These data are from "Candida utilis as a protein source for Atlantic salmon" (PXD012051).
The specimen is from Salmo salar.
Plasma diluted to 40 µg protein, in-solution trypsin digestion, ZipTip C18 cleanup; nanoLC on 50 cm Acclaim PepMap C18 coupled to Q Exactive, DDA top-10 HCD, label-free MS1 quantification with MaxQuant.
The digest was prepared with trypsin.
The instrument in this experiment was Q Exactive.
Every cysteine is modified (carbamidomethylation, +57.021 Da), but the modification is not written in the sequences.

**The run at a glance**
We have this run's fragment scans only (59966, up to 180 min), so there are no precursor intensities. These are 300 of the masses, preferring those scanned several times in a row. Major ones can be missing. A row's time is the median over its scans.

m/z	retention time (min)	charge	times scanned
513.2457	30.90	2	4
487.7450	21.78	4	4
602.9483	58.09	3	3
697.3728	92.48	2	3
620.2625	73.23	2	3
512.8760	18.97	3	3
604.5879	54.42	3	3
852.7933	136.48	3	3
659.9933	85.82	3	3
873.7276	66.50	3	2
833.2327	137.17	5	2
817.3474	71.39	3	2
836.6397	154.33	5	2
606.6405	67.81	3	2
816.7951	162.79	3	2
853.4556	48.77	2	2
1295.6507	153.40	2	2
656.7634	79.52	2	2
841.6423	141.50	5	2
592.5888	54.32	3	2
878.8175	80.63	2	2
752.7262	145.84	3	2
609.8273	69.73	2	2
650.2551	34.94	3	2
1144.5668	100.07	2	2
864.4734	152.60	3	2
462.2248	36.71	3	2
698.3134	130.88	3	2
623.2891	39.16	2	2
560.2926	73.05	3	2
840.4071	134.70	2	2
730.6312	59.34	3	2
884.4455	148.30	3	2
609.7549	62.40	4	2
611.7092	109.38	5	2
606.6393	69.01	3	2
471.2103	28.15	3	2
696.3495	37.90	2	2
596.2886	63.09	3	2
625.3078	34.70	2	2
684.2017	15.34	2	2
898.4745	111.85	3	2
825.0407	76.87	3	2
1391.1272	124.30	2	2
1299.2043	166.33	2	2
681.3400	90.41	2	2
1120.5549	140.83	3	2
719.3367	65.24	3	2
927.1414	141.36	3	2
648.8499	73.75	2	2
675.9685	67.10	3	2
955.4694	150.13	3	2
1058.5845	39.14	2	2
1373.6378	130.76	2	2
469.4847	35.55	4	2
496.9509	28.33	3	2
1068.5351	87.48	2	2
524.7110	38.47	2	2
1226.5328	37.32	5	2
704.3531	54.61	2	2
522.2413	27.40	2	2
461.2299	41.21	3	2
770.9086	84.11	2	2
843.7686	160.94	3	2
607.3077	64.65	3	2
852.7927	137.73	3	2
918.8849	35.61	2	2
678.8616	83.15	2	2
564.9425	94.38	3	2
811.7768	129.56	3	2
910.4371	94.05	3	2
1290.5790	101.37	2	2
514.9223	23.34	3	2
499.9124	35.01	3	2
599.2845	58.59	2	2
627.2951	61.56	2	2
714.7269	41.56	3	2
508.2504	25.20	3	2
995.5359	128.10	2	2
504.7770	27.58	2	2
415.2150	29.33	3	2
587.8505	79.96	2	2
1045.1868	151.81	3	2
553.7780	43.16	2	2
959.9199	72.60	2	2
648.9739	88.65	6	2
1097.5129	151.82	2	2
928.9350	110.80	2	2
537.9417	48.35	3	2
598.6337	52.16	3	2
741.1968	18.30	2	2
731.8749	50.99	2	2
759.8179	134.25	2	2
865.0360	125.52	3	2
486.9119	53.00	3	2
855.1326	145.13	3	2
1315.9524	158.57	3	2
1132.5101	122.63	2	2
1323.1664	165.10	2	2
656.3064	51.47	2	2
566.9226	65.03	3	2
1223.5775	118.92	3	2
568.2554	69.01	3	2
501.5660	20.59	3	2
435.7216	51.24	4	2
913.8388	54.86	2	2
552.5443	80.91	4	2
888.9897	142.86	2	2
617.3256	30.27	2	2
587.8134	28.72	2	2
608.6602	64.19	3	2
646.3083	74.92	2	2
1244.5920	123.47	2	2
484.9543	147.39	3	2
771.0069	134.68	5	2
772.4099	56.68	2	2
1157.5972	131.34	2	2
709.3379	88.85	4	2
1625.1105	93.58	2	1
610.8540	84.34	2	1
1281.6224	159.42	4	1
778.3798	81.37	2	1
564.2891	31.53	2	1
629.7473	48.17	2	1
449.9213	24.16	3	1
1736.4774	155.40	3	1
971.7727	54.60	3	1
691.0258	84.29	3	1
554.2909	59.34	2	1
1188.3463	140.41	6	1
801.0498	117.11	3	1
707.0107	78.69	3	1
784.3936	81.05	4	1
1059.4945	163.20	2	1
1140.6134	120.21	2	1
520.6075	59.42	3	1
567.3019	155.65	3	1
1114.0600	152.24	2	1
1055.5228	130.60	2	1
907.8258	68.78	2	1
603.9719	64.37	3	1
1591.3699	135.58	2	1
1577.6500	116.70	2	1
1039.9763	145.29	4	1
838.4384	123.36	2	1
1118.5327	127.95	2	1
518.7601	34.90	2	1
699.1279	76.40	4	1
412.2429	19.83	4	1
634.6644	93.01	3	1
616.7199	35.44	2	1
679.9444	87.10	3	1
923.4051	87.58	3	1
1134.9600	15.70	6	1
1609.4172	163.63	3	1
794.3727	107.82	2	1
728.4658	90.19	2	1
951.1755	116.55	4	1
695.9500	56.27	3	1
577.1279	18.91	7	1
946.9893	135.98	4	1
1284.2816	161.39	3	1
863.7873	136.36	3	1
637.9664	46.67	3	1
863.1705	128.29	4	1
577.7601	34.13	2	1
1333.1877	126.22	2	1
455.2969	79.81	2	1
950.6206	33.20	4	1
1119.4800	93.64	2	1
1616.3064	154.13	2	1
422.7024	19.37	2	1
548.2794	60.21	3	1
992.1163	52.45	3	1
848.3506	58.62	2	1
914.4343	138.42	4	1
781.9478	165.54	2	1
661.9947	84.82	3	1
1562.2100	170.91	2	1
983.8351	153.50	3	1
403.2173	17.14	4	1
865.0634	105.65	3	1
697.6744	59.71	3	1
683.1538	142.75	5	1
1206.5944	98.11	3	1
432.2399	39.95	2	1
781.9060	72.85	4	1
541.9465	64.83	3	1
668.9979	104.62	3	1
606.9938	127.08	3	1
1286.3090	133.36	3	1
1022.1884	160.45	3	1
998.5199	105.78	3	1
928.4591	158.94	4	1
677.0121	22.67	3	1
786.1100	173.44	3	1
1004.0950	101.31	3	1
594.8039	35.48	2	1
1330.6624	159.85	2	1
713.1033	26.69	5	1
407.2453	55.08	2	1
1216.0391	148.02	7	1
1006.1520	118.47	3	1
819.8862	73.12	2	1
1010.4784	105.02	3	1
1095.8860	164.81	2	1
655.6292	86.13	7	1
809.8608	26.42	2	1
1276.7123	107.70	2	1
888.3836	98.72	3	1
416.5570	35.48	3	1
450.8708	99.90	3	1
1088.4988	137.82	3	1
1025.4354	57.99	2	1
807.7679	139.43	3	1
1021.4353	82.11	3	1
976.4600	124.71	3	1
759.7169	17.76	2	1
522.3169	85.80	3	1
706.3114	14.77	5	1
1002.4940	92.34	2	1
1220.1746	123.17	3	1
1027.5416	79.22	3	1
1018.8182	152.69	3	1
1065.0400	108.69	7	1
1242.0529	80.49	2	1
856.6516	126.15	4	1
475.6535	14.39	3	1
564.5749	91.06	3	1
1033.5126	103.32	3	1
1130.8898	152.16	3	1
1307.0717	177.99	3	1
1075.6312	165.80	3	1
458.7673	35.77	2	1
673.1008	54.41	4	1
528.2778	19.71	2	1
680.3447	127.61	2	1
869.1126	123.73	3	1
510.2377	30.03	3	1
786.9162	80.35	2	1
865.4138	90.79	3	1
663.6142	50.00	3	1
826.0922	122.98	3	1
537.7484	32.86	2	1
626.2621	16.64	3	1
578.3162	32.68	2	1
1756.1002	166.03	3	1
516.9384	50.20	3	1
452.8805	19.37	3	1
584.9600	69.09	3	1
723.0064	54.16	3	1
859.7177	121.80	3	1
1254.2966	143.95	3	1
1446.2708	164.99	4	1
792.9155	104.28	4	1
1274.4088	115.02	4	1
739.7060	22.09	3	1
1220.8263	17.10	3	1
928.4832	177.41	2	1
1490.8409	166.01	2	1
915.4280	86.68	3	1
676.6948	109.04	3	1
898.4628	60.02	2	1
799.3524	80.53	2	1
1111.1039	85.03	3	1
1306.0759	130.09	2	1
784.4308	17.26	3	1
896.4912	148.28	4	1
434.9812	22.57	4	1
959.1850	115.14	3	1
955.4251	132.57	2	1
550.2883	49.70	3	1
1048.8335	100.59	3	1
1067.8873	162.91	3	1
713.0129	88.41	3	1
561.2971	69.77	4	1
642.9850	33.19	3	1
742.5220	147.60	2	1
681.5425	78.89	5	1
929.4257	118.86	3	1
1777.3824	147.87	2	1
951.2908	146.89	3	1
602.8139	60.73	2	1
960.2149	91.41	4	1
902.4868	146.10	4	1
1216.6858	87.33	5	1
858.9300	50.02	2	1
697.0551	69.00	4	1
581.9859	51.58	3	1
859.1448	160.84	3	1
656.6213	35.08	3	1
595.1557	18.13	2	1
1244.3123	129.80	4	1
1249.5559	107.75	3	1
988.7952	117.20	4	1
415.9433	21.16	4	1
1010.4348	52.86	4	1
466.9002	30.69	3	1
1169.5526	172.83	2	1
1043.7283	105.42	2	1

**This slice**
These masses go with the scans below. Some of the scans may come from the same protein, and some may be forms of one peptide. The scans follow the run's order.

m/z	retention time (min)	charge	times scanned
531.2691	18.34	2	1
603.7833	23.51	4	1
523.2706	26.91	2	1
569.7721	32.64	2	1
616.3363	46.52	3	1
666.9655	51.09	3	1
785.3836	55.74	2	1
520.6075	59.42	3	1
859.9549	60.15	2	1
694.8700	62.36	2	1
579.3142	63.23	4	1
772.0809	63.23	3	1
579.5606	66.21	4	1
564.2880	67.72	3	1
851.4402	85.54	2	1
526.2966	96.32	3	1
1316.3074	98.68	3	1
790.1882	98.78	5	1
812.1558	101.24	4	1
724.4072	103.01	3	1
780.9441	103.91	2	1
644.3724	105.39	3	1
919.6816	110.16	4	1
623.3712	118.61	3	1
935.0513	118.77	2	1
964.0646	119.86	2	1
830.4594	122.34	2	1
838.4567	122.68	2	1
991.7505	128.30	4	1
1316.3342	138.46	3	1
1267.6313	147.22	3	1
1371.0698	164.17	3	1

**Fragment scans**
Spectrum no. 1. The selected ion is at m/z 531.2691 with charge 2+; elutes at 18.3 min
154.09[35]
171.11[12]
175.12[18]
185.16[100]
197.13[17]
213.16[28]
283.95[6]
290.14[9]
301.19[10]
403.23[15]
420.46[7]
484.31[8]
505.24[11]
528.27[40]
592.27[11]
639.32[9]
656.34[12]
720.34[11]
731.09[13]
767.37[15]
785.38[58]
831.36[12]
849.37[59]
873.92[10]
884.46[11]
Hits:
- LVEQSGM(+15.99)GPK	0.99
Protein: Leucine-rich repeat-containing protein DDB_G0290503 isoform X1 (LOC106569441, A0ABM3CUI0)
Fragment matches: 301.19: y3, 505.24: y5, 592.27: y6, 720.34: y7, 849.37: y8, 213.16: b2, 528.27: y6-CH4SO, 656.34: y7-CH4SO, 785.38: y8-CH4SO, 831.36: y8-H2O, 185.16: a2

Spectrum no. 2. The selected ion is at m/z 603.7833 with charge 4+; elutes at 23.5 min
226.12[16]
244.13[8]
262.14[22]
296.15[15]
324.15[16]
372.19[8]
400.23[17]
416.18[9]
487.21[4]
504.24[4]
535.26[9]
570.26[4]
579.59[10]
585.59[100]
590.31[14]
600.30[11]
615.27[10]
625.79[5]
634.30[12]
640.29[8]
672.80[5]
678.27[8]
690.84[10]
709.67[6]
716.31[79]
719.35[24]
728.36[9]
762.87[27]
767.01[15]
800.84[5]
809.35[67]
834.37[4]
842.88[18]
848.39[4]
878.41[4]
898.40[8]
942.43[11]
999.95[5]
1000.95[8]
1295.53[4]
Hits:
- LGDKDAQCSGLQDRYDSLQDK	0.99
Protein: Leucine-rich repeat-containing protein DDB_G0290503 isoform X1 (LOC106569441, A0ABM3CUI0)
Fragment matches: 262.14: y2, 590.31: y5, 570.26: y9^2, 634.30: y10^2, 690.84: y11^2, 719.35: y12^2, 762.87: y13^2, 842.88: y14^2, 942.43: y16^2, 999.95: y17^2, 709.67: y18^3, 767.01: y20^3, 600.30: b6, 728.36: b7, 244.13: y2-H2O, 372.19: y3-H2O, 504.24: y8-NH3^2, 625.79: y10-NH3^2, 834.37: y14-NH3^2, 898.40: y15-NH3^2, 416.18: internal-GDKD

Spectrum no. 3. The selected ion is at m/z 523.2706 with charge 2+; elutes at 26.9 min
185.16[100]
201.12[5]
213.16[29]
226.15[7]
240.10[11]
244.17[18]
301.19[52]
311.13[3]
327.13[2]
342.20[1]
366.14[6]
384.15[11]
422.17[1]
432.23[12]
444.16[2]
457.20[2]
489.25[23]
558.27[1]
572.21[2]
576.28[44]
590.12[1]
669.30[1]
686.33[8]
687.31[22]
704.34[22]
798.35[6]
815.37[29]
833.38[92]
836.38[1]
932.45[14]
Compared with scan 1, the neutral mass is about 16.00 Da lighter. Recurring here: that scan's b2 and y3. Shifted by that mass: that scan's y5 to 489.25, y6 to 576.28, y7 to 704.34, y8 to 833.38.
Hits:
- LVEQSGMGPK	0.99
Protein: Leucine-rich repeat-containing protein DDB_G0290503 isoform X1 (LOC106569441, A0ABM3CUI0)
Fragment matches: 244.17: y2, 301.19: y3, 432.23: y4, 489.25: y5, 576.28: y6, 704.34: y7, 833.38: y8, 932.45: y9, 213.16: b2, 342.20: b3, 226.15: y2-H2O, 558.27: y6-H2O, 686.33: y7-H2O, 687.31: y7-NH3, 815.37: y8-H2O, 185.16: a2

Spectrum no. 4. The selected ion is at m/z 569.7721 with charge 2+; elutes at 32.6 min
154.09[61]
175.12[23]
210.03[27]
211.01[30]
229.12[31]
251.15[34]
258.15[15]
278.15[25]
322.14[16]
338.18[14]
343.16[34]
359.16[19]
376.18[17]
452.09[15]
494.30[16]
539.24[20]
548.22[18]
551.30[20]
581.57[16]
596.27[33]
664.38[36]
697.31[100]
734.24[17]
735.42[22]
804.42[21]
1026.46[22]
Hits:
- LDNVTGYNDK	0.99
Protein: Leucine-rich repeat-containing protein DDB_G0290503 isoform X1 (LOC106569441, A0ABM3CUI0)
Fragment matches: 376.18: y3, 539.24: y4, 596.27: y5, 697.31: y6, 229.12: b2, 343.16: b3, 359.16: y3-NH3, 258.15: internal-VTG, 322.14: internal-TGY

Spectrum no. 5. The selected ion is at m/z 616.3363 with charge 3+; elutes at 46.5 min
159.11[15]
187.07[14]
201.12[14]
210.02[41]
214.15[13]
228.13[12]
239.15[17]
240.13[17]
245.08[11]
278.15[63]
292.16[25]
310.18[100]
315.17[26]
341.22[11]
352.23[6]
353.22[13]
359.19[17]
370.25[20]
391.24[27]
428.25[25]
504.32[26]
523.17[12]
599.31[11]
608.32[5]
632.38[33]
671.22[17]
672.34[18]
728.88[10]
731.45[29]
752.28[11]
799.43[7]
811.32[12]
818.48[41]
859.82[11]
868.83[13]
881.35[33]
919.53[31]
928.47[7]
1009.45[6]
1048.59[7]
Hits:
- KQLKGEDETSVQLIMK	0.99
Protein: Leucine-rich repeat-containing protein DDB_G0290503 isoform X1 (LOC106569441, A0ABM3CUI0)
Fragment matches: 278.15: y2, 391.24: y3, 504.32: y4, 632.38: y5, 731.45: y6, 818.48: y7, 919.53: y8, 1048.59: y9, 370.25: b3, 799.43: b7, 928.47: b8, 608.32: b11^2, 672.34: b12^2, 728.88: b13^2, 239.15: b2-H2O, 240.13: b2-NH3, 352.23: b3-H2O, 353.22: b3-NH3, 599.31: b11-H2O^2, 187.07: internal-GE, 228.13: internal-VQ, 245.08: internal-ED, 315.17: internal-KGE, 341.22: internal-VQL, 428.25: internal-LKGE

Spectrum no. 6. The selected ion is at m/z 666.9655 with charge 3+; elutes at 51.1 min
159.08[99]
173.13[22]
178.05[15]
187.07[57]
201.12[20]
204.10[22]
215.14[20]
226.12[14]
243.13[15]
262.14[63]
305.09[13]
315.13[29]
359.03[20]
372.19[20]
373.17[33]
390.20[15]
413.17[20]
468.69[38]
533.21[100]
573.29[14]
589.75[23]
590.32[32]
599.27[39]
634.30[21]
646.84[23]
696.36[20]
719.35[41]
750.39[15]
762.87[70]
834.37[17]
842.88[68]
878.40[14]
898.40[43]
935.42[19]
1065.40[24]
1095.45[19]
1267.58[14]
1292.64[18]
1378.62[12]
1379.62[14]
Against scan 2, this peptide measures about 413.23 Da lighter. Shared peaks include scan 2's y2, y10^2, y12^2, y13^2 and y14^2. Moved by the same mass: scan 2's b6 to 187.07 (b2 here), b7 to 315.13 (b3 here).
Hits:
- DAQCSGLQDRYDSLQDK	0.99
Protein: Leucine-rich repeat-containing protein DDB_G0290503 isoform X1 (LOC106569441, A0ABM3CUI0)
Fragment matches: 262.14: y2, 390.20: y3, 1267.58: y10, 634.30: y10^2, 719.35: y12^2, 762.87: y13^2, 842.88: y14^2, 187.07: b2, 315.13: b3, 372.19: y3-H2O, 373.17: y3-NH3, 834.37: y14-NH3^2, 898.40: y15-NH3^2, 159.08: a2, 173.13: internal-SL-CO, 201.12: internal-SL, 305.09: internal-CSG

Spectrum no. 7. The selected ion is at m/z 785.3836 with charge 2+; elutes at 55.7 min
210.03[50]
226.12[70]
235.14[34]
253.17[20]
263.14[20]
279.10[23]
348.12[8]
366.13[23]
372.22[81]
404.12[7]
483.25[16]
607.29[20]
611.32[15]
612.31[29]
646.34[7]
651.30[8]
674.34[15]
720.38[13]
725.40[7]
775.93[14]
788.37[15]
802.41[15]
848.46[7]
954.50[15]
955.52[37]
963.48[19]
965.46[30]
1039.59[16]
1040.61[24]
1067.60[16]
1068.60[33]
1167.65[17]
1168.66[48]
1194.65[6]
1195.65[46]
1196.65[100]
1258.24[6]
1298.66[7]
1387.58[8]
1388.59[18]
Hits:
- YDSLQDKLGSAMNK	0.90
Protein: Leucine-rich repeat-containing protein DDB_G0290503 isoform X1 (LOC106569441, A0ABM3CUI0)
Fragment matches: 607.29: y6, 720.38: y7, 848.46: y8, 646.34: y12^2, 279.10: b2, 366.13: b3, 963.48: b8, 348.12: b3-H2O

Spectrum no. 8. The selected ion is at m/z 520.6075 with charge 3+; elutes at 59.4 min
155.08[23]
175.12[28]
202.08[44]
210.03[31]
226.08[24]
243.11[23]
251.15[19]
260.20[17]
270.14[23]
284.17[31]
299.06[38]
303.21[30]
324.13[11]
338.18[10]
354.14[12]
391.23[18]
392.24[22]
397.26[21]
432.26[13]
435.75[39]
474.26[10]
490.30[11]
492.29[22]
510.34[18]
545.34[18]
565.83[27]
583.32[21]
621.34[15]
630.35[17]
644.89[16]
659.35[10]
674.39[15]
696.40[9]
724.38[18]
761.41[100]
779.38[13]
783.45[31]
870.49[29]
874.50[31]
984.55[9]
Hits:
- SNLENQISEIEKR	0.99
Protein: Leucine-rich repeat-containing protein DDB_G0290503 isoform X1 (LOC106569441, A0ABM3CUI0)
Fragment matches: 175.12: y1, 303.21: y2, 432.26: y3, 545.34: y4, 674.39: y5, 761.41: y6, 874.50: y7, 202.08: b2, 984.55: y8-H2O

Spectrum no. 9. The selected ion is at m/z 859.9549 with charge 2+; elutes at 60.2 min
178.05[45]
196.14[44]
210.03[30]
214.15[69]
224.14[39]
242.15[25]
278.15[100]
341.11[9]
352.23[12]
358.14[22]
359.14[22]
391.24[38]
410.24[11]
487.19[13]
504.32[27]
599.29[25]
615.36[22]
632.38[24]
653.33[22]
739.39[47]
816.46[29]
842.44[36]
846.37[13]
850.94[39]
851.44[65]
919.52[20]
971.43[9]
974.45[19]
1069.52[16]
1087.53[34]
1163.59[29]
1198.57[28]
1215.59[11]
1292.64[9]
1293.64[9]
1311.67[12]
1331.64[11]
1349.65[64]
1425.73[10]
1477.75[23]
Against scan 5, this peptide measures about 128.09 Da lighter. Recurring here: that scan's y2, y3, y4, y5 and y8. Shifted by that mass: scan 5's b3 to 242.15 (b2 here).
Hits:
- QLKGEDETSVQLIMK	0.99
Protein: Leucine-rich repeat-containing protein DDB_G0290503 isoform X1 (LOC106569441, A0ABM3CUI0)
Fragment matches: 278.15: y2, 391.24: y3, 504.32: y4, 632.38: y5, 919.52: y8, 1163.59: y10, 1292.64: y11, 1349.65: y12, 1477.75: y13, 739.39: y13^2, 242.15: b2, 1087.53: b10, 1215.59: b11, 615.36: y5-NH3, 1331.64: y12-H2O, 224.14: b2-H2O, 352.23: b3-H2O, 410.24: b4-NH3, 653.33: b6-H2O, 971.43: b9-NH3, 1069.52: b10-H2O, 1198.57: b11-NH3, 599.29: b11-H2O^2, 214.15: a2, 850.94: parent-H2O^2, 851.44: parent-NH3^2, 1293.64: y11 isotope

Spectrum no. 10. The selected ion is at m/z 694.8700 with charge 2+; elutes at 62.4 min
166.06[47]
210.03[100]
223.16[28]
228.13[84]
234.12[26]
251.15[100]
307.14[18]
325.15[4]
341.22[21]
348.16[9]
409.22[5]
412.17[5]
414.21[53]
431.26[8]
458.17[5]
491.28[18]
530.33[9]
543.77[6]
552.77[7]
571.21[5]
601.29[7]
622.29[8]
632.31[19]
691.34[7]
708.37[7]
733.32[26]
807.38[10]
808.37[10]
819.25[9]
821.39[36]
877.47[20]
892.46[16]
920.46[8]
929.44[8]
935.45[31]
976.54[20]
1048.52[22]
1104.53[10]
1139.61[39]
Hits:
- INLLNSQN(+0.98)SGISK	0.70
- INLLNSQ(+0.98)NSGISK	0.10
- other	0.20
Protein: Leucine-rich repeat-containing protein DDB_G0290503 isoform X1 (LOC106569441, A0ABM3CUI0), if the peptide is right
Fragment matches, assuming the first: 491.28: y5, 821.39: y8, 935.45: y9, 1048.52: y10, 228.13: b2, 341.22: b3

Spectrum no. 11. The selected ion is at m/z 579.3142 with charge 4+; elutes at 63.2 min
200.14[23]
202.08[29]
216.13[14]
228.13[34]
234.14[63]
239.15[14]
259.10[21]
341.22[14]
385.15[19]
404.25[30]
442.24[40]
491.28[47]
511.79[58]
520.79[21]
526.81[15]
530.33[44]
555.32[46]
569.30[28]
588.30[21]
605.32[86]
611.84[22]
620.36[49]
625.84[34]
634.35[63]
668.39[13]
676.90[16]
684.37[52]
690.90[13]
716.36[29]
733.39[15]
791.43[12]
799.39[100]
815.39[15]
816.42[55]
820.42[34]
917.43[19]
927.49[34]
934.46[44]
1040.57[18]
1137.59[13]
Hits:
- VRGELEDKINLLNSQNSGISK	0.99
Protein: Leucine-rich repeat-containing protein DDB_G0290503 isoform X1 (LOC106569441, A0ABM3CUI0)
Fragment matches: 234.14: y2, 404.25: y4, 491.28: y5, 605.32: y6, 733.39: y7, 820.42: y8, 934.46: y9, 442.24: b4, 555.32: b5, 684.37: b6, 799.39: b7, 927.49: b8, 1040.57: b9, 520.79: b9^2, 634.35: b11^2, 690.90: b12^2, 791.43: b14^2, 216.13: y2-H2O, 588.30: y6-NH3, 716.36: y7-NH3, 917.43: y9-NH3, 239.15: b2-NH3, 511.79: b9-H2O^2, 1137.59: b10-NH3, 569.30: b10-NH3^2, 625.84: b11-NH3^2, 200.14: internal-IN-CO, 202.08: internal-NS, 228.13: internal-IN, 259.10: internal-NSG, 341.22: internal-INL

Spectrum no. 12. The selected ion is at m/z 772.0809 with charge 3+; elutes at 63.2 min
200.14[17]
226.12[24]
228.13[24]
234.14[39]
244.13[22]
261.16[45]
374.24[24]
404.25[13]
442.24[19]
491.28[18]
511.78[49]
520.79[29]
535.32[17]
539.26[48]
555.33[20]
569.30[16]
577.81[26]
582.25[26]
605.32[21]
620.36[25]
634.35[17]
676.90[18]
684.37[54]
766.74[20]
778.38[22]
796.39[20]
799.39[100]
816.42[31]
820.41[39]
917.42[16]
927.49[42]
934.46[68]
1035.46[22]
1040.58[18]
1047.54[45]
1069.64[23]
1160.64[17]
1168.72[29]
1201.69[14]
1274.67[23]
Same neutral mass as scan 11, at another charge and at about the same time. The peaks in common include that scan's b9^2, b11^2, y2, y4, y5, y6, y8 and y9.
Hits:
- VRGELEDKINLLNSQNSGISK	0.99
Protein: Leucine-rich repeat-containing protein DDB_G0290503 isoform X1 (LOC106569441, A0ABM3CUI0)
Fragment matches: 234.14: y2, 404.25: y4, 491.28: y5, 605.32: y6, 820.41: y8, 934.46: y9, 1047.54: y10, 1160.64: y11, 1274.67: y12, 442.24: b4, 555.33: b5, 684.37: b6, 799.39: b7, 927.49: b8, 1040.58: b9, 520.79: b9^2, 577.81: b10^2, 634.35: b11^2, 917.42: y9-NH3, 511.78: b9-H2O^2, 569.30: b10-NH3^2, 200.14: internal-IN-CO, 228.13: internal-IN, 244.13: internal-DK

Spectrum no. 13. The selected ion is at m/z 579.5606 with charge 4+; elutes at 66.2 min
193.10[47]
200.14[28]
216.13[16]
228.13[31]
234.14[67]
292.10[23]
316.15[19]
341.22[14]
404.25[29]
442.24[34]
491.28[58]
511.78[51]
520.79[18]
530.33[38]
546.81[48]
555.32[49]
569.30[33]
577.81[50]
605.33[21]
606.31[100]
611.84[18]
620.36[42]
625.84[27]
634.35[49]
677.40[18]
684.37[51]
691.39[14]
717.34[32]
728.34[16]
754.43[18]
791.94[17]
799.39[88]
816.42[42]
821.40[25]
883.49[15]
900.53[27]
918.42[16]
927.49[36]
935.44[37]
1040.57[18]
Against scan 11, this peptide measures about 0.99 Da heavier. Shared peaks include scan 11's b7, b8, b9, b9^2, b11^2, y2, y4 and y5. Moved by the same mass: that scan's y6 to 606.31, y8 to 821.40, y9 to 935.44.
Hits:
- VRGELEDKINLLNSQN(+0.98)SGISK	0.95
- VRGELEDKINLLNSQ(+0.98)NSGISK	0.05
Protein: Leucine-rich repeat-containing protein DDB_G0290503 isoform X1 (LOC106569441, A0ABM3CUI0)
Fragment matches, assuming the first: 234.14: y2, 404.25: y4, 491.28: y5, 606.31: y6, 821.40: y8, 935.44: y9, 442.24: b4, 555.32: b5, 684.37: b6, 799.39: b7, 927.49: b8, 1040.57: b9, 520.79: b9^2, 577.81: b10^2, 634.35: b11^2, 216.13: y2-H2O, 717.34: y7-NH3, 918.42: y9-NH3, 511.78: b9-H2O^2, 569.30: b10-NH3^2, 625.84: b11-NH3^2, 200.14: internal-IN-CO, 228.13: internal-IN, 341.22: internal-INL

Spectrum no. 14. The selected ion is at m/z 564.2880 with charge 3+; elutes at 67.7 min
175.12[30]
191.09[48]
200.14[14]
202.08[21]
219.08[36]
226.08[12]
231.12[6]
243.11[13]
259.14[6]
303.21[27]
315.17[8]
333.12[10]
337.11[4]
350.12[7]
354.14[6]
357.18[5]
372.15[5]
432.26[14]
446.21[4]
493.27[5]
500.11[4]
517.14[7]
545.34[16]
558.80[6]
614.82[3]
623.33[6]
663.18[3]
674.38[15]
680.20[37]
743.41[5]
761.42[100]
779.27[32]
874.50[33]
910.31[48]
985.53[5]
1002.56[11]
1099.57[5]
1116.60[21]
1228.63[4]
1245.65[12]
Relative to scan 8, this peptide measures about 131.04 Da heavier. The peaks in common include that scan's y1, y2, y3, y4, y5, y6 and y7. Shifted by that mass: scan 8's b2 to 333.12 (b3 here).
Hits:
- MSNLENQISEIEKR	0.99
Protein: Leucine-rich repeat-containing protein DDB_G0290503 isoform X1 (LOC106569441, A0ABM3CUI0)
Fragment matches: 175.12: y1, 303.21: y2, 432.26: y3, 545.34: y4, 674.38: y5, 761.42: y6, 874.50: y7, 1002.56: y8, 1116.60: y9, 558.80: y9^2, 1245.65: y10, 623.33: y10^2, 219.08: b2, 333.12: b3, 446.21: b4, 743.41: y6-H2O, 985.53: y8-NH3, 493.27: y8-NH3^2, 1099.57: y9-NH3, 614.82: y10-NH3^2, 191.09: a2, 202.08: internal-SN, 243.11: internal-NQ, 315.17: internal-SNL, 354.14: internal-ENQ-H2O, 357.18: internal-NLE, 372.15: internal-ENQ

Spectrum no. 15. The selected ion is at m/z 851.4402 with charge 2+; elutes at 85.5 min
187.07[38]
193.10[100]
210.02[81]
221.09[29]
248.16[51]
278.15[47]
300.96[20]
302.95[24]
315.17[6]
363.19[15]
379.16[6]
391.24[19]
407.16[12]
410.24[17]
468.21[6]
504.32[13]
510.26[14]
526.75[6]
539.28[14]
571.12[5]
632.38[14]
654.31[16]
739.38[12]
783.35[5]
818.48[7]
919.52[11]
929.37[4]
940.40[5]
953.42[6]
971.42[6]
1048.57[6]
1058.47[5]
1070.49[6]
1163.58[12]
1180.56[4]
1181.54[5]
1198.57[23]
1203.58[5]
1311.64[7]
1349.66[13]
Relative to scan 9, the neutral mass is about 17.03 Da lighter. Recurring here: scan 9's y2, y3, y4, y5, y8, y12 and y13^2. Moved by the same mass: that scan's b10 to 1070.49, b11 to 1198.57.
Hits:
- (-17.03)-QLKGEDETSVQLIMK	0.99
Protein: Leucine-rich repeat-containing protein DDB_G0290503 isoform X1 (LOC106569441, A0ABM3CUI0)
Fragment matches: 278.15: y2, 391.24: y3, 504.32: y4, 632.38: y5, 818.48: y7, 919.52: y8, 1048.57: y9, 1349.66: y12, 739.38: y13^2, 410.24: b4, 539.28: b5, 654.31: b6, 783.35: b7, 971.42: b9, 1070.49: b10, 1198.57: b11, 1311.64: b12, 953.42: b9-H2O, 526.75: b10-H2O^2, 315.17: internal-KGE

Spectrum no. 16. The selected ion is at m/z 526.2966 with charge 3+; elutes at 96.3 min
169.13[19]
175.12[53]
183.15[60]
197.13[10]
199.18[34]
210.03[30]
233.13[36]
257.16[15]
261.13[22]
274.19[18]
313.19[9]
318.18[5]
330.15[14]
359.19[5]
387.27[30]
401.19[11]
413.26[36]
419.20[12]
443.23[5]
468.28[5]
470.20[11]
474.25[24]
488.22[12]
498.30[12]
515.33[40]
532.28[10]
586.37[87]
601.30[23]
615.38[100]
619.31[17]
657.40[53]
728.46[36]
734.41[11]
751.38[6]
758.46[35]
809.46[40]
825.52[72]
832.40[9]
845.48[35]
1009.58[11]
Hits:
- M(+15.99)LSALSLSTAAQIVR	0.99
Protein: Leucine-rich repeat-containing protein DDB_G0290503 isoform X1 (LOC106569441, A0ABM3CUI0)
Fragment matches: 175.12: y1, 274.19: y2, 387.27: y3, 515.33: y4, 586.37: y5, 657.40: y6, 758.46: y7, 845.48: y8, 261.13: b2, 419.20: b4, 532.28: b5, 619.31: b6, 257.16: y2-NH3, 498.30: y4-NH3, 197.13: b2-CH4SO, 330.15: b3-H2O, 401.19: b4-H2O, 601.30: b6-H2O, 233.13: a2, 313.19: internal-AQI, 359.19: internal-SALS

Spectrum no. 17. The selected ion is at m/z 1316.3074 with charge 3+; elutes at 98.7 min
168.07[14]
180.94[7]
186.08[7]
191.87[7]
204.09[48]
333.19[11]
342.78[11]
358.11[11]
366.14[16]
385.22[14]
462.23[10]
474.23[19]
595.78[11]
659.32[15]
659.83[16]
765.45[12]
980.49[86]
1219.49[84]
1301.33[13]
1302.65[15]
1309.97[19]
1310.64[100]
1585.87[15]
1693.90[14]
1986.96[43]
Hits:
- LRDIQNAASQQFNENAADVTALQEQLEAREEESAR via the M+2 peak	0.25
- LRDIQNAASQQFNENAADVTALQ(+0.98)EQLEAREEESAR via the M+1 peak	0.20
- LRDIQNAASQQFNENAADVTALQEQ(+0.98)LEAREEESAR via the M+1 peak	0.10
- other	0.45
Protein: Leucine-rich repeat-containing protein DDB_G0290503 isoform X1 (LOC106569441, A0ABM3CUI0), if the peptide is right
Fragment matches, assuming the first: 333.19: y3, 462.23: y4, 474.23: y8^2, 659.32: y11^2, 385.22: b3, 1986.96: b18, 1309.97: parent-NH3^3, 659.83: y11^2 isotope

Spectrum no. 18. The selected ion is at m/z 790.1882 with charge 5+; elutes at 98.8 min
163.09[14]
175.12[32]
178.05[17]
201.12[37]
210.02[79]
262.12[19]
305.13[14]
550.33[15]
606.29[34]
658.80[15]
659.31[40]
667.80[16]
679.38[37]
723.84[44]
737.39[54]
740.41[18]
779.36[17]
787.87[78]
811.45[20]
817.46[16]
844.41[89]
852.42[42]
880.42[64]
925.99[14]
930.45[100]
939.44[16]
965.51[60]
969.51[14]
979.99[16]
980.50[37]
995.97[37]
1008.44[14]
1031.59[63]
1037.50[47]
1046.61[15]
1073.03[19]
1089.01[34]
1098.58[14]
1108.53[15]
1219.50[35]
Hits:
- LRDIQNAASQQFNENAADVTALQEQLEAREEESAR via the M+2 peak	0.80
- other	0.20
Protein: Leucine-rich repeat-containing protein DDB_G0290503 isoform X1 (LOC106569441, A0ABM3CUI0), if the peptide is right
Fragment matches: 175.12: y1, 659.31: y11^2, 723.84: y12^2, 787.87: y13^2, 844.41: y14^2, 930.45: y16^2, 979.99: y17^2, 1037.50: y18^2, 1073.03: y19^2, 1108.53: y20^2, 740.41: b6, 811.45: b7, 969.51: b9, 779.36: y13-NH3^2, 201.12: internal-VT, 262.12: internal-FN, 980.50: y17^2 isotope

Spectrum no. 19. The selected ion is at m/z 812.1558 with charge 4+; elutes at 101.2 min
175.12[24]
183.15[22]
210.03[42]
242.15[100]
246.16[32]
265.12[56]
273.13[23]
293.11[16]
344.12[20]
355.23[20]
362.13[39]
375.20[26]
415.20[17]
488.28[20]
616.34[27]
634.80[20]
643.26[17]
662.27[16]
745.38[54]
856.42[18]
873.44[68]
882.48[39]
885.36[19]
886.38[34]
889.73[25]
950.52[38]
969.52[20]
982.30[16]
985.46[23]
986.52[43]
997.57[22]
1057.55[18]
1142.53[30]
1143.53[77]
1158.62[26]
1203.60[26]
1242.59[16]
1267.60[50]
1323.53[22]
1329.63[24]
Hits:
- LRDIQNAASQQFNENAADVTALQEQLEAR via the M+2 peak	0.75
- LRDIQNAASQQFNEN(+0.98)AADVTALQEQLEAR via the M+1 peak	0.05
- LRDIQNAASQQFN(+0.98)ENAADVTALQEQLEAR via the M+1 peak	0.05
- other	0.15
Protein: Leucine-rich repeat-containing protein DDB_G0290503 isoform X1 (LOC106569441, A0ABM3CUI0)
Fragment matches, assuming the first: 175.12: y1, 246.16: y2, 375.20: y3, 488.28: y4, 616.34: y5, 745.38: y6, 873.44: y7, 986.52: y8, 1158.62: y10, 882.48: b8, 969.52: b9, 856.42: y7-NH3, 985.46: b18-NH3^2, 415.20: internal-ASQQ

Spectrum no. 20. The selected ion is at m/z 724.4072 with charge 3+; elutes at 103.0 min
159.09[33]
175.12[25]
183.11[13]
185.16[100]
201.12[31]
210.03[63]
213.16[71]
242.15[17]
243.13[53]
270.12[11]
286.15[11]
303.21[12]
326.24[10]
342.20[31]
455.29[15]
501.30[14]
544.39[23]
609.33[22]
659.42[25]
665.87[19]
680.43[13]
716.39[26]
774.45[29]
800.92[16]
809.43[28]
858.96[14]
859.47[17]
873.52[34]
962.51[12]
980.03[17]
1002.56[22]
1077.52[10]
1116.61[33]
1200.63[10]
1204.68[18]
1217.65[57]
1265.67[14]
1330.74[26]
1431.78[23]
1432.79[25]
Hits:
- LVLEVWTLTNEVDDLKKR	0.99
Protein: Leucine-rich repeat-containing protein DDB_G0290503 isoform X1 (LOC106569441, A0ABM3CUI0)
Fragment matches: 175.12: y1, 303.21: y2, 544.39: y4, 659.42: y5, 774.45: y6, 873.52: y7, 1002.56: y8, 1116.61: y9, 1217.65: y10, 609.33: y10^2, 1330.74: y11, 665.87: y11^2, 1431.78: y12, 716.39: y12^2, 809.43: y13^2, 858.96: y14^2, 980.03: y16^2, 213.16: b2, 326.24: b3, 455.29: b4, 1200.63: y10-NH3, 800.92: y13-NH3^2, 185.16: a2, 243.13: internal-LE, 286.15: internal-VW, 342.20: internal-VLE, 159.09: immonium W, 859.47: y14^2 isotope, 1432.79: y12 isotope

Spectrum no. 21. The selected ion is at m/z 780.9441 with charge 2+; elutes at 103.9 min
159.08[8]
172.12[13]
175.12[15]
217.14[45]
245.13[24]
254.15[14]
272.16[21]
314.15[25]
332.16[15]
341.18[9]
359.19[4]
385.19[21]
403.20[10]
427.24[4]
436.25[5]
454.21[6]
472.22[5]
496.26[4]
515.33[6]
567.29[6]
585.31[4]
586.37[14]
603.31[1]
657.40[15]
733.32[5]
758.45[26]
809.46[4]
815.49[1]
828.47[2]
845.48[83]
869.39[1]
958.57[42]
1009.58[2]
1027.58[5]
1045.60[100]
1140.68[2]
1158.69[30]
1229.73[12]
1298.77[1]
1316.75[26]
Relative to scan 16, the neutral mass is about 15.99 Da lighter. Recurring here: scan 16's y1, y4, y5, y6, y7 and y8. Moved by the same mass: that scan's b2 to 245.13, b4 to 403.20, b6 to 603.31.
Hits:
- MLSALSLSTAAQIVR	0.99
Protein: Leucine-rich repeat-containing protein DDB_G0290503 isoform X1 (LOC106569441, A0ABM3CUI0)
Fragment matches: 175.12: y1, 515.33: y4, 586.37: y5, 657.40: y6, 758.45: y7, 845.48: y8, 958.57: y9, 1045.60: y10, 1158.69: y11, 1229.73: y12, 1316.75: y13, 245.13: b2, 332.16: b3, 403.20: b4, 603.31: b6, 1027.58: y10-H2O, 1140.68: y11-H2O, 314.15: b3-H2O, 385.19: b4-H2O, 585.31: b6-H2O, 217.14: a2, 159.08: internal-SA, 254.15: internal-LSA-H2O, 272.16: internal-LSA, 359.19: internal-SALS

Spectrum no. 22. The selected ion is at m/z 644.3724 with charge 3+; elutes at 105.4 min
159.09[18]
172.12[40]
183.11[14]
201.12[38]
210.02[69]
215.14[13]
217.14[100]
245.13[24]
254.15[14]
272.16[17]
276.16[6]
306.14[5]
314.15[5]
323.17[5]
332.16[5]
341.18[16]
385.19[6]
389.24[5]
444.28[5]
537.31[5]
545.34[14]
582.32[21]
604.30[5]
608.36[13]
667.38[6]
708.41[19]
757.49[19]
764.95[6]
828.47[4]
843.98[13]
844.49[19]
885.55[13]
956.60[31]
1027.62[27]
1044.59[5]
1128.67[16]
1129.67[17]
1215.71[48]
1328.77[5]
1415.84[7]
Compared with scan 21, the neutral mass is about 370.22 Da heavier. Shared peaks include that scan's b2 and b3. Shifted by that mass: that scan's y1 to 545.34 (y4 here), y4 to 885.55 (y7 here), y5 to 956.60 (y8 here), y6 to 1027.62 (y9 here), y7 to 1128.67 (y10 here).
Hits:
- MLSALSLSTAAQIVRLEK	0.99
Protein: Leucine-rich repeat-containing protein DDB_G0290503 isoform X1 (LOC106569441, A0ABM3CUI0)
Fragment matches: 276.16: y2, 389.24: y3, 545.34: y4, 757.49: y6, 885.55: y7, 956.60: y8, 1027.62: y9, 1128.67: y10, 1215.71: y11, 608.36: y11^2, 1328.77: y12, 1415.84: y13, 708.41: y13^2, 764.95: y14^2, 843.98: y16^2, 245.13: b2, 332.16: b3, 828.47: b16^2, 314.15: b3-H2O, 385.19: b4-H2O, 217.14: a2, 183.11: internal-LS-H2O, 201.12: internal-LS, 254.15: internal-LSA-H2O, 272.16: internal-LSA, 844.49: y16^2 isotope, 1129.67: y10 isotope

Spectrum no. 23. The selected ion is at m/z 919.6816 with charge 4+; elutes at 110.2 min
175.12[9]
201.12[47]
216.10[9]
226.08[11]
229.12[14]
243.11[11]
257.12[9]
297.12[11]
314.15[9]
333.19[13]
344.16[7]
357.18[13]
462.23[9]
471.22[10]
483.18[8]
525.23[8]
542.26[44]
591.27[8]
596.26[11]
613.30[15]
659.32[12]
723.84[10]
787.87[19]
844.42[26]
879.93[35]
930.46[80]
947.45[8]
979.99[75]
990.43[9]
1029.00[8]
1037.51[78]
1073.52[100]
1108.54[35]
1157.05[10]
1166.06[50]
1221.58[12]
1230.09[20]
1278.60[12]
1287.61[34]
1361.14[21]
Hits:
- DIQNAASQQFNENAADVTALQEQLEAREEESAR	0.99
Protein: Leucine-rich repeat-containing protein DDB_G0290503 isoform X1 (LOC106569441, A0ABM3CUI0)
Fragment matches: 175.12: y1, 333.19: y3, 462.23: y4, 591.27: y5, 947.45: y8, 659.32: y11^2, 723.84: y12^2, 787.87: y13^2, 844.42: y14^2, 879.93: y15^2, 930.46: y16^2, 979.99: y17^2, 1037.51: y18^2, 1108.54: y20^2, 1230.09: y22^2, 229.12: b2, 357.18: b3, 471.22: b4, 542.26: b5, 613.30: b6, 1029.00: y18-NH3^2, 1157.05: y21-NH3^2, 1221.58: y22-NH3^2, 1278.60: y23-NH3^2, 525.23: b5-NH3, 596.26: b6-NH3, 201.12: a2, 216.10: internal-SQ, 243.11: internal-QN, 257.12: internal-QQ, 314.15: internal-QNA, 344.16: internal-SQQ

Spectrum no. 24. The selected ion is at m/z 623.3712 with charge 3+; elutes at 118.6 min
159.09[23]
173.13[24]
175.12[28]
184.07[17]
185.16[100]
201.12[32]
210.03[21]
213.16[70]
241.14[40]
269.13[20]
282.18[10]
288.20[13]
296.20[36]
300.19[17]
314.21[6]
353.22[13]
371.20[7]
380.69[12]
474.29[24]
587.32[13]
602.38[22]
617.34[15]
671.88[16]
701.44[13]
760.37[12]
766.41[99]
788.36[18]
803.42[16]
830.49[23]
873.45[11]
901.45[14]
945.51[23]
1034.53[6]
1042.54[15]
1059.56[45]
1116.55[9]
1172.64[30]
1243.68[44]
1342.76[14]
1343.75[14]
Hits:
- LVLSIVALNDEVKWLR	0.98
Protein: Leucine-rich repeat-containing protein DDB_G0290503 isoform X1 (LOC106569441, A0ABM3CUI0)
Fragment matches: 175.12: y1, 288.20: y2, 602.38: y4, 701.44: y5, 830.49: y6, 945.51: y7, 1059.56: y8, 1172.64: y9, 1243.68: y10, 1342.76: y11, 671.88: y11^2, 213.16: b2, 1042.54: y8-NH3, 185.16: a2, 173.13: internal-LS-CO, 201.12: internal-LS, 282.18: internal-VLS-H2O, 296.20: internal-LSI-H2O, 300.19: internal-VLS, 314.21: internal-LSI, 159.09: immonium W

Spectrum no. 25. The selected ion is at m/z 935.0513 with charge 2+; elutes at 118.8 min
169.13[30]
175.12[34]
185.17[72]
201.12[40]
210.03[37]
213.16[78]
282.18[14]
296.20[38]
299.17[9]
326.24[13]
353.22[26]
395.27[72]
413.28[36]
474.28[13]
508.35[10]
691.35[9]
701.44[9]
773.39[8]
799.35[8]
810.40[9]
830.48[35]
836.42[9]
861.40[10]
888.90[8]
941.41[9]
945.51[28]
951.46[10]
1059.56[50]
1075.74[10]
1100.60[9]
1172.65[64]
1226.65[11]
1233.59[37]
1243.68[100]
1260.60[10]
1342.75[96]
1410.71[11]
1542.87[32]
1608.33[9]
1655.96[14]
Hits:
- LVLSIVALNDEVKWLR via the M+1 peak	0.99
Protein: Leucine-rich repeat-containing protein DDB_G0290503 isoform X1 (LOC106569441, A0ABM3CUI0)
Fragment matches: 175.12: y1, 474.28: y3, 701.44: y5, 830.48: y6, 945.51: y7, 1059.56: y8, 1172.65: y9, 1243.68: y10, 1342.75: y11, 1542.87: y13, 1655.96: y14, 213.16: b2, 326.24: b3, 413.28: b4, 1226.65: y10-NH3, 395.27: b4-H2O, 508.35: b5-H2O, 185.17: a2, 201.12: internal-LS, 299.17: internal-ALN

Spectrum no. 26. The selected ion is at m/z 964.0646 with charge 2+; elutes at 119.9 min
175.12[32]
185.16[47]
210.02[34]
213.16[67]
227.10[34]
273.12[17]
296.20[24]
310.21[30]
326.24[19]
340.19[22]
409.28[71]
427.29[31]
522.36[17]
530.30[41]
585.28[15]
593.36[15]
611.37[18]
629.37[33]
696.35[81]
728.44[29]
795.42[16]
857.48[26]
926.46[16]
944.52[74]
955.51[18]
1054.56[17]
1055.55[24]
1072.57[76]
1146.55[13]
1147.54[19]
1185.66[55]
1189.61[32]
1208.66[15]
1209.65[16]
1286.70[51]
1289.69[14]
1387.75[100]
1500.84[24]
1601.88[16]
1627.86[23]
Hits:
- LVLTITTLQSEVVNLQR	0.99
Protein: Leucine-rich repeat-containing protein DDB_G0290503 isoform X1 (LOC106569441, A0ABM3CUI0)
Fragment matches: 175.12: y1, 530.30: y4, 629.37: y5, 728.44: y6, 857.48: y7, 944.52: y8, 1072.57: y9, 1185.66: y10, 1286.70: y11, 1387.75: y12, 1500.84: y13, 1601.88: y14, 213.16: b2, 326.24: b3, 427.29: b4, 1054.56: y9-H2O, 1055.55: y9-NH3, 409.28: b4-H2O, 522.36: b5-H2O, 185.16: a2

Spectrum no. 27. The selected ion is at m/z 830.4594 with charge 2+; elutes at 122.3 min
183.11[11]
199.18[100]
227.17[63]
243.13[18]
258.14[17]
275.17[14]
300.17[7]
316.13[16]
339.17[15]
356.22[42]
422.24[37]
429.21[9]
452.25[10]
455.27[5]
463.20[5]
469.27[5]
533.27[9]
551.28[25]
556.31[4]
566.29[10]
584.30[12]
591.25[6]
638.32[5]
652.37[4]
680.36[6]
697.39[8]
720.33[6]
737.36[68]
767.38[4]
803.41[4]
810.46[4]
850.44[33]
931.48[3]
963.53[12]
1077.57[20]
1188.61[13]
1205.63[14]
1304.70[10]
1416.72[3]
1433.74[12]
Hits:
- IIEVQNLIWEFQK	0.99
Protein: Leucine-rich repeat-containing protein DDB_G0290503 isoform X1 (LOC106569441, A0ABM3CUI0)
Fragment matches: 275.17: y2, 422.24: y3, 551.28: y4, 737.36: y5, 850.44: y6, 963.53: y7, 1077.57: y8, 1205.63: y9, 1304.70: y10, 1433.74: y11, 227.17: b2, 356.22: b3, 697.39: b6, 810.46: b7, 258.14: y2-NH3, 533.27: y4-H2O, 720.33: y5-NH3, 1188.61: y9-NH3, 1416.72: y11-NH3, 680.36: b6-NH3, 199.18: a2, 243.13: internal-IE, 300.17: internal-IW, 316.13: internal-WE, 429.21: internal-IWE, 463.20: internal-WEF, 469.27: internal-QNLI

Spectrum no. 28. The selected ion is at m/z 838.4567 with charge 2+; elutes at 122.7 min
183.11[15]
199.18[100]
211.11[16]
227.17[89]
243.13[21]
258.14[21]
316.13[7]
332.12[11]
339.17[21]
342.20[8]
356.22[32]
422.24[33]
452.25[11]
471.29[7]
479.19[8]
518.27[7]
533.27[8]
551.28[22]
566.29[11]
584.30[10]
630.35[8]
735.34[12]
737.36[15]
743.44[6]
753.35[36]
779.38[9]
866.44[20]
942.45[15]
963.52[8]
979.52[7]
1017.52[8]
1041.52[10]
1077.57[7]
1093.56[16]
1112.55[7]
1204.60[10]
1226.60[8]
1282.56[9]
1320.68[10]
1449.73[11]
Compared with scan 27, the neutral mass is about 15.99 Da heavier. Recurring here: that scan's b2, b3, y3 and y4. Moved by the same mass: that scan's y5 to 753.35, y6 to 866.44, y7 to 979.52, y8 to 1093.56, y10 to 1320.68.
Hits:
- IIEVQNLIW(+15.99)EFQK	0.75
- other	0.25
Protein: Leucine-rich repeat-containing protein DDB_G0290503 isoform X1 (LOC106569441, A0ABM3CUI0), if the peptide is right
Fragment matches: 422.24: y3, 551.28: y4, 753.35: y5, 866.44: y6, 979.52: y7, 1093.56: y8, 1320.68: y10, 1449.73: y11, 227.17: b2, 356.22: b3, 258.14: y2-NH3, 533.27: y4-H2O, 735.34: y5-H2O, 1204.60: y9-NH3, 199.18: a2, 243.13: internal-IE, 332.12: internal-W(+15.99)E, 342.20: internal-IEV, 479.19: internal-W(+15.99)EF

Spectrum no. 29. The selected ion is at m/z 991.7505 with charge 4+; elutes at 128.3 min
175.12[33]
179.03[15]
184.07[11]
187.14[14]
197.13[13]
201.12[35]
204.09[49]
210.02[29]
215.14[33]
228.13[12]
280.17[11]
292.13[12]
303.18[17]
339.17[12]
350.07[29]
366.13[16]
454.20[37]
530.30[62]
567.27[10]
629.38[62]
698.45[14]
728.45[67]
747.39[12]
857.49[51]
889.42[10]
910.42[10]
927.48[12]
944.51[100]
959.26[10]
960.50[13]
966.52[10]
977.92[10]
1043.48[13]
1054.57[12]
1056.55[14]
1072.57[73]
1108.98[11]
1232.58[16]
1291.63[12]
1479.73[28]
Hits:
- ELNDLTAEM(+15.99)EDKADDDSKLVLTITTLQSEVVNLQR via the M+1 peak	0.60
- other	0.40
Protein: Leucine-rich repeat-containing protein DDB_G0290503 isoform X1 (LOC106569441, A0ABM3CUI0), if the peptide is right
Fragment matches: 175.12: y1, 303.18: y2, 530.30: y4, 629.38: y5, 728.45: y6, 857.49: y7, 944.51: y8, 1072.57: y9, 927.48: y8-NH3, 1054.57: y9-H2O, 339.17: b3-H2O, 454.20: b4-H2O, 567.27: b5-H2O, 215.14: a2, 228.13: internal-LN

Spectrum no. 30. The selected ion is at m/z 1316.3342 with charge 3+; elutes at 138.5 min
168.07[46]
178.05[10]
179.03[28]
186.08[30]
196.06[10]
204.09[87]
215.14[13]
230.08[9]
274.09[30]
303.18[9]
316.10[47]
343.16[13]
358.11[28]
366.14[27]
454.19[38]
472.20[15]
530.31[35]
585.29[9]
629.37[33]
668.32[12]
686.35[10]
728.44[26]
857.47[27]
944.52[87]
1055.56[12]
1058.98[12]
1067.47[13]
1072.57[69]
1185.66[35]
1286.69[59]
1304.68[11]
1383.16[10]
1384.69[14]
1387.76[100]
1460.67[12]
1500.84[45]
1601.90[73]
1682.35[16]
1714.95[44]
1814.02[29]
Compared with scan 26, the neutral mass is about 2019.87 Da heavier. Shared peaks include that scan's y7, y8, y9, y10, y11, y12, y13 and y14.
Hits:
- ELNDLTAEMEDKADDDSKLVLTITTLQSEVVNLQR	0.99
Protein: Leucine-rich repeat-containing protein DDB_G0290503 isoform X1 (LOC106569441, A0ABM3CUI0)
Fragment matches: 303.18: y2, 530.31: y4, 629.37: y5, 728.44: y6, 857.47: y7, 944.52: y8, 1072.57: y9, 1185.66: y10, 1286.69: y11, 1387.76: y12, 1500.84: y13, 1601.90: y14, 1714.95: y15, 1814.02: y16, 472.20: b4, 585.29: b5, 686.35: b6, 1460.67: b13, 1067.47: b19^2, 1055.56: y9-NH3, 454.19: b4-H2O, 668.32: b6-H2O, 1058.98: b19-NH3^2, 215.14: a2, 230.08: internal-ND, 343.16: internal-LND

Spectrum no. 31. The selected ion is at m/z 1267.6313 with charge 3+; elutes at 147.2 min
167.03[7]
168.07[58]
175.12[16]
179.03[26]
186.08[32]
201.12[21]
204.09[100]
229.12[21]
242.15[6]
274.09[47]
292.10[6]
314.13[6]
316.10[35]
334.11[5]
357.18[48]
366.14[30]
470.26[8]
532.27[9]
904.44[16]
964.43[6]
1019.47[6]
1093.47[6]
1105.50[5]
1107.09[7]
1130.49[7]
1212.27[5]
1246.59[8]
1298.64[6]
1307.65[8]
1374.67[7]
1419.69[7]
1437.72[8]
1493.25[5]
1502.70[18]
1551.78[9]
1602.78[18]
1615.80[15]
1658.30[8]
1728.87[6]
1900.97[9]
Hits:
- DLQIQTTQQMQTTAAQITALLQQVQDKEDEIDR	0.99
Protein: Leucine-rich repeat-containing protein DDB_G0290503 isoform X1 (LOC106569441, A0ABM3CUI0)
Fragment matches: 175.12: y1, 532.27: y4, 904.44: y7, 1019.47: y8, 1246.59: y10, 1374.67: y11, 1502.70: y12, 1615.80: y13, 1728.87: y14, 1107.09: y19^2, 1551.78: y27^2, 229.12: b2, 357.18: b3, 470.26: b4, 1900.97: b17, 1130.49: y9-NH3, 201.12: a2

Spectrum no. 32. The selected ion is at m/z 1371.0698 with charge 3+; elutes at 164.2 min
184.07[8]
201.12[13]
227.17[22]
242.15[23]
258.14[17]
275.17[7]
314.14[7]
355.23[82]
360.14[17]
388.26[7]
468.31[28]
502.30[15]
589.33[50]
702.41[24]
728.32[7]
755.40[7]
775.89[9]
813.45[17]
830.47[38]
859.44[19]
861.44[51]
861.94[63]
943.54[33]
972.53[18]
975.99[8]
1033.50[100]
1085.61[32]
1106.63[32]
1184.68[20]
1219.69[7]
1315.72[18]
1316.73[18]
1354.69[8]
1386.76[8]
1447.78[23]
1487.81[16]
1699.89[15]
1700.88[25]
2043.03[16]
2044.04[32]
Hits:
- ILQLPDNNTNTELTEEILALQNAINNLYIQISNLQK via the M+2 peak	0.75
- other	0.25
Protein: Leucine-rich repeat-containing protein DDB_G0290503 isoform X1 (LOC106569441, A0ABM3CUI0), if the peptide is right
Fragment matches: 275.17: y2, 388.26: y3, 502.30: y4, 589.33: y5, 702.41: y6, 830.47: y7, 1106.63: y9, 1219.69: y10, 1447.78: y12, 227.17: b2, 355.23: b3, 468.31: b4, 258.14: y2-NH3, 813.45: y7-NH3, 1315.72: y11-H2O, 1316.73: y11-NH3, 201.12: internal-IS, 242.15: internal-LQ, 360.14: internal-TEE

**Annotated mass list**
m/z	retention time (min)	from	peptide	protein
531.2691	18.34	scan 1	LVEQSGM(+15.99)GPK	Leucine-rich repeat-containing protein DDB_G0290503 isoform X1 (A0ABM3CUI0)
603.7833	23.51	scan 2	LGDKDAQCSGLQDRYDSLQDK	Leucine-rich repeat-containing protein DDB_G0290503 isoform X1 (A0ABM3CUI0)
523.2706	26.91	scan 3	LVEQSGMGPK	Leucine-rich repeat-containing protein DDB_G0290503 isoform X1 (A0ABM3CUI0)
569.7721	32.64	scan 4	LDNVTGYNDK	Leucine-rich repeat-containing protein DDB_G0290503 isoform X1 (A0ABM3CUI0)
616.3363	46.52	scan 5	KQLKGEDETSVQLIMK	Leucine-rich repeat-containing protein DDB_G0290503 isoform X1 (A0ABM3CUI0)
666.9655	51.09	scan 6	DAQCSGLQDRYDSLQDK	Leucine-rich repeat-containing protein DDB_G0290503 isoform X1 (A0ABM3CUI0)
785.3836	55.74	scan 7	YDSLQDKLGSAMNK	Leucine-rich repeat-containing protein DDB_G0290503 isoform X1 (A0ABM3CUI0)
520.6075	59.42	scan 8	SNLENQISEIEKR	Leucine-rich repeat-containing protein DDB_G0290503 isoform X1 (A0ABM3CUI0)
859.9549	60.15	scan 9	QLKGEDETSVQLIMK	Leucine-rich repeat-containing protein DDB_G0290503 isoform X1 (A0ABM3CUI0)
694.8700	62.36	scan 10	INLLNSQN(+0.98)SGISK (uncertain)	Leucine-rich repeat-containing protein DDB_G0290503 isoform X1 (A0ABM3CUI0), if the peptide is right
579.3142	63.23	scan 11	VRGELEDKINLLNSQNSGISK	Leucine-rich repeat-containing protein DDB_G0290503 isoform X1 (A0ABM3CUI0)
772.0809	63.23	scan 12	VRGELEDKINLLNSQNSGISK	Leucine-rich repeat-containing protein DDB_G0290503 isoform X1 (A0ABM3CUI0)
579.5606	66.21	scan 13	VRGELEDKINLLNSQN(+0.98)SGISK (site uncertain)	Leucine-rich repeat-containing protein DDB_G0290503 isoform X1 (A0ABM3CUI0)
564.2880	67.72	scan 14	MSNLENQISEIEKR	Leucine-rich repeat-containing protein DDB_G0290503 isoform X1 (A0ABM3CUI0)
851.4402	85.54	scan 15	(-17.03)-QLKGEDETSVQLIMK	Leucine-rich repeat-containing protein DDB_G0290503 isoform X1 (A0ABM3CUI0)
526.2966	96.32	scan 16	M(+15.99)LSALSLSTAAQIVR	Leucine-rich repeat-containing protein DDB_G0290503 isoform X1 (A0ABM3CUI0)
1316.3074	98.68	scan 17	LRDIQNAASQQFNENAADVTALQEQLEAREEESAR via the M+2 peak (only a guess)	Leucine-rich repeat-containing protein DDB_G0290503 isoform X1 (A0ABM3CUI0), if the peptide is right
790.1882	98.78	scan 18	LRDIQNAASQQFNENAADVTALQEQLEAREEESAR via the M+2 peak (uncertain)	Leucine-rich repeat-containing protein DDB_G0290503 isoform X1 (A0ABM3CUI0), if the peptide is right
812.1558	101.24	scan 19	LRDIQNAASQQFNENAADVTALQEQLEAR via the M+2 peak (uncertain)	Leucine-rich repeat-containing protein DDB_G0290503 isoform X1 (A0ABM3CUI0)
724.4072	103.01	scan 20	LVLEVWTLTNEVDDLKKR	Leucine-rich repeat-containing protein DDB_G0290503 isoform X1 (A0ABM3CUI0)
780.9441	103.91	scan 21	MLSALSLSTAAQIVR	Leucine-rich repeat-containing protein DDB_G0290503 isoform X1 (A0ABM3CUI0)
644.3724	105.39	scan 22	MLSALSLSTAAQIVRLEK	Leucine-rich repeat-containing protein DDB_G0290503 isoform X1 (A0ABM3CUI0)
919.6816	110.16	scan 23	DIQNAASQQFNENAADVTALQEQLEAREEESAR	Leucine-rich repeat-containing protein DDB_G0290503 isoform X1 (A0ABM3CUI0)
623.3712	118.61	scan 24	LVLSIVALNDEVKWLR	Leucine-rich repeat-containing protein DDB_G0290503 isoform X1 (A0ABM3CUI0)
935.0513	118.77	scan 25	LVLSIVALNDEVKWLR via the M+1 peak	Leucine-rich repeat-containing protein DDB_G0290503 isoform X1 (A0ABM3CUI0)
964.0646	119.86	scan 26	LVLTITTLQSEVVNLQR	Leucine-rich repeat-containing protein DDB_G0290503 isoform X1 (A0ABM3CUI0)
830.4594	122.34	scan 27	IIEVQNLIWEFQK	Leucine-rich repeat-containing protein DDB_G0290503 isoform X1 (A0ABM3CUI0)
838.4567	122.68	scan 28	IIEVQNLIW(+15.99)EFQK (uncertain)	Leucine-rich repeat-containing protein DDB_G0290503 isoform X1 (A0ABM3CUI0), if the peptide is right
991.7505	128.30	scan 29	ELNDLTAEM(+15.99)EDKADDDSKLVLTITTLQSEVVNLQR via the M+1 peak (uncertain)	Leucine-rich repeat-containing protein DDB_G0290503 isoform X1 (A0ABM3CUI0), if the peptide is right
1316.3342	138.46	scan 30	ELNDLTAEMEDKADDDSKLVLTITTLQSEVVNLQR	Leucine-rich repeat-containing protein DDB_G0290503 isoform X1 (A0ABM3CUI0)
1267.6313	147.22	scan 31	DLQIQTTQQMQTTAAQITALLQQVQDKEDEIDR	Leucine-rich repeat-containing protein DDB_G0290503 isoform X1 (A0ABM3CUI0)
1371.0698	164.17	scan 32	ILQLPDNNTNTELTEEILALQNAINNLYIQISNLQK via the M+2 peak (uncertain)	Leucine-rich repeat-containing protein DDB_G0290503 isoform X1 (A0ABM3CUI0), if the peptide is right

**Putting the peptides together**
- Scans 1, 2, 3, 4, 5, 6, 7, 8, 9, 11, 12, 13, 14, 15, 16, 19, 20, 21, 22, 23, 24, 25, 26, 27, 30 and 31: 20 peptides of Leucine-rich repeat-containing protein DDB_G0290503 isoform X1 (LOC106569441, A0ABM3CUI0). These scans cover residues 379-394, 404-436, 465-501, 547-559, 576-628, 640-663, 718-752 and 764-819 of its 2322 residues. Scans 10, 17, 18, 28, 29 and 32 may belong here too.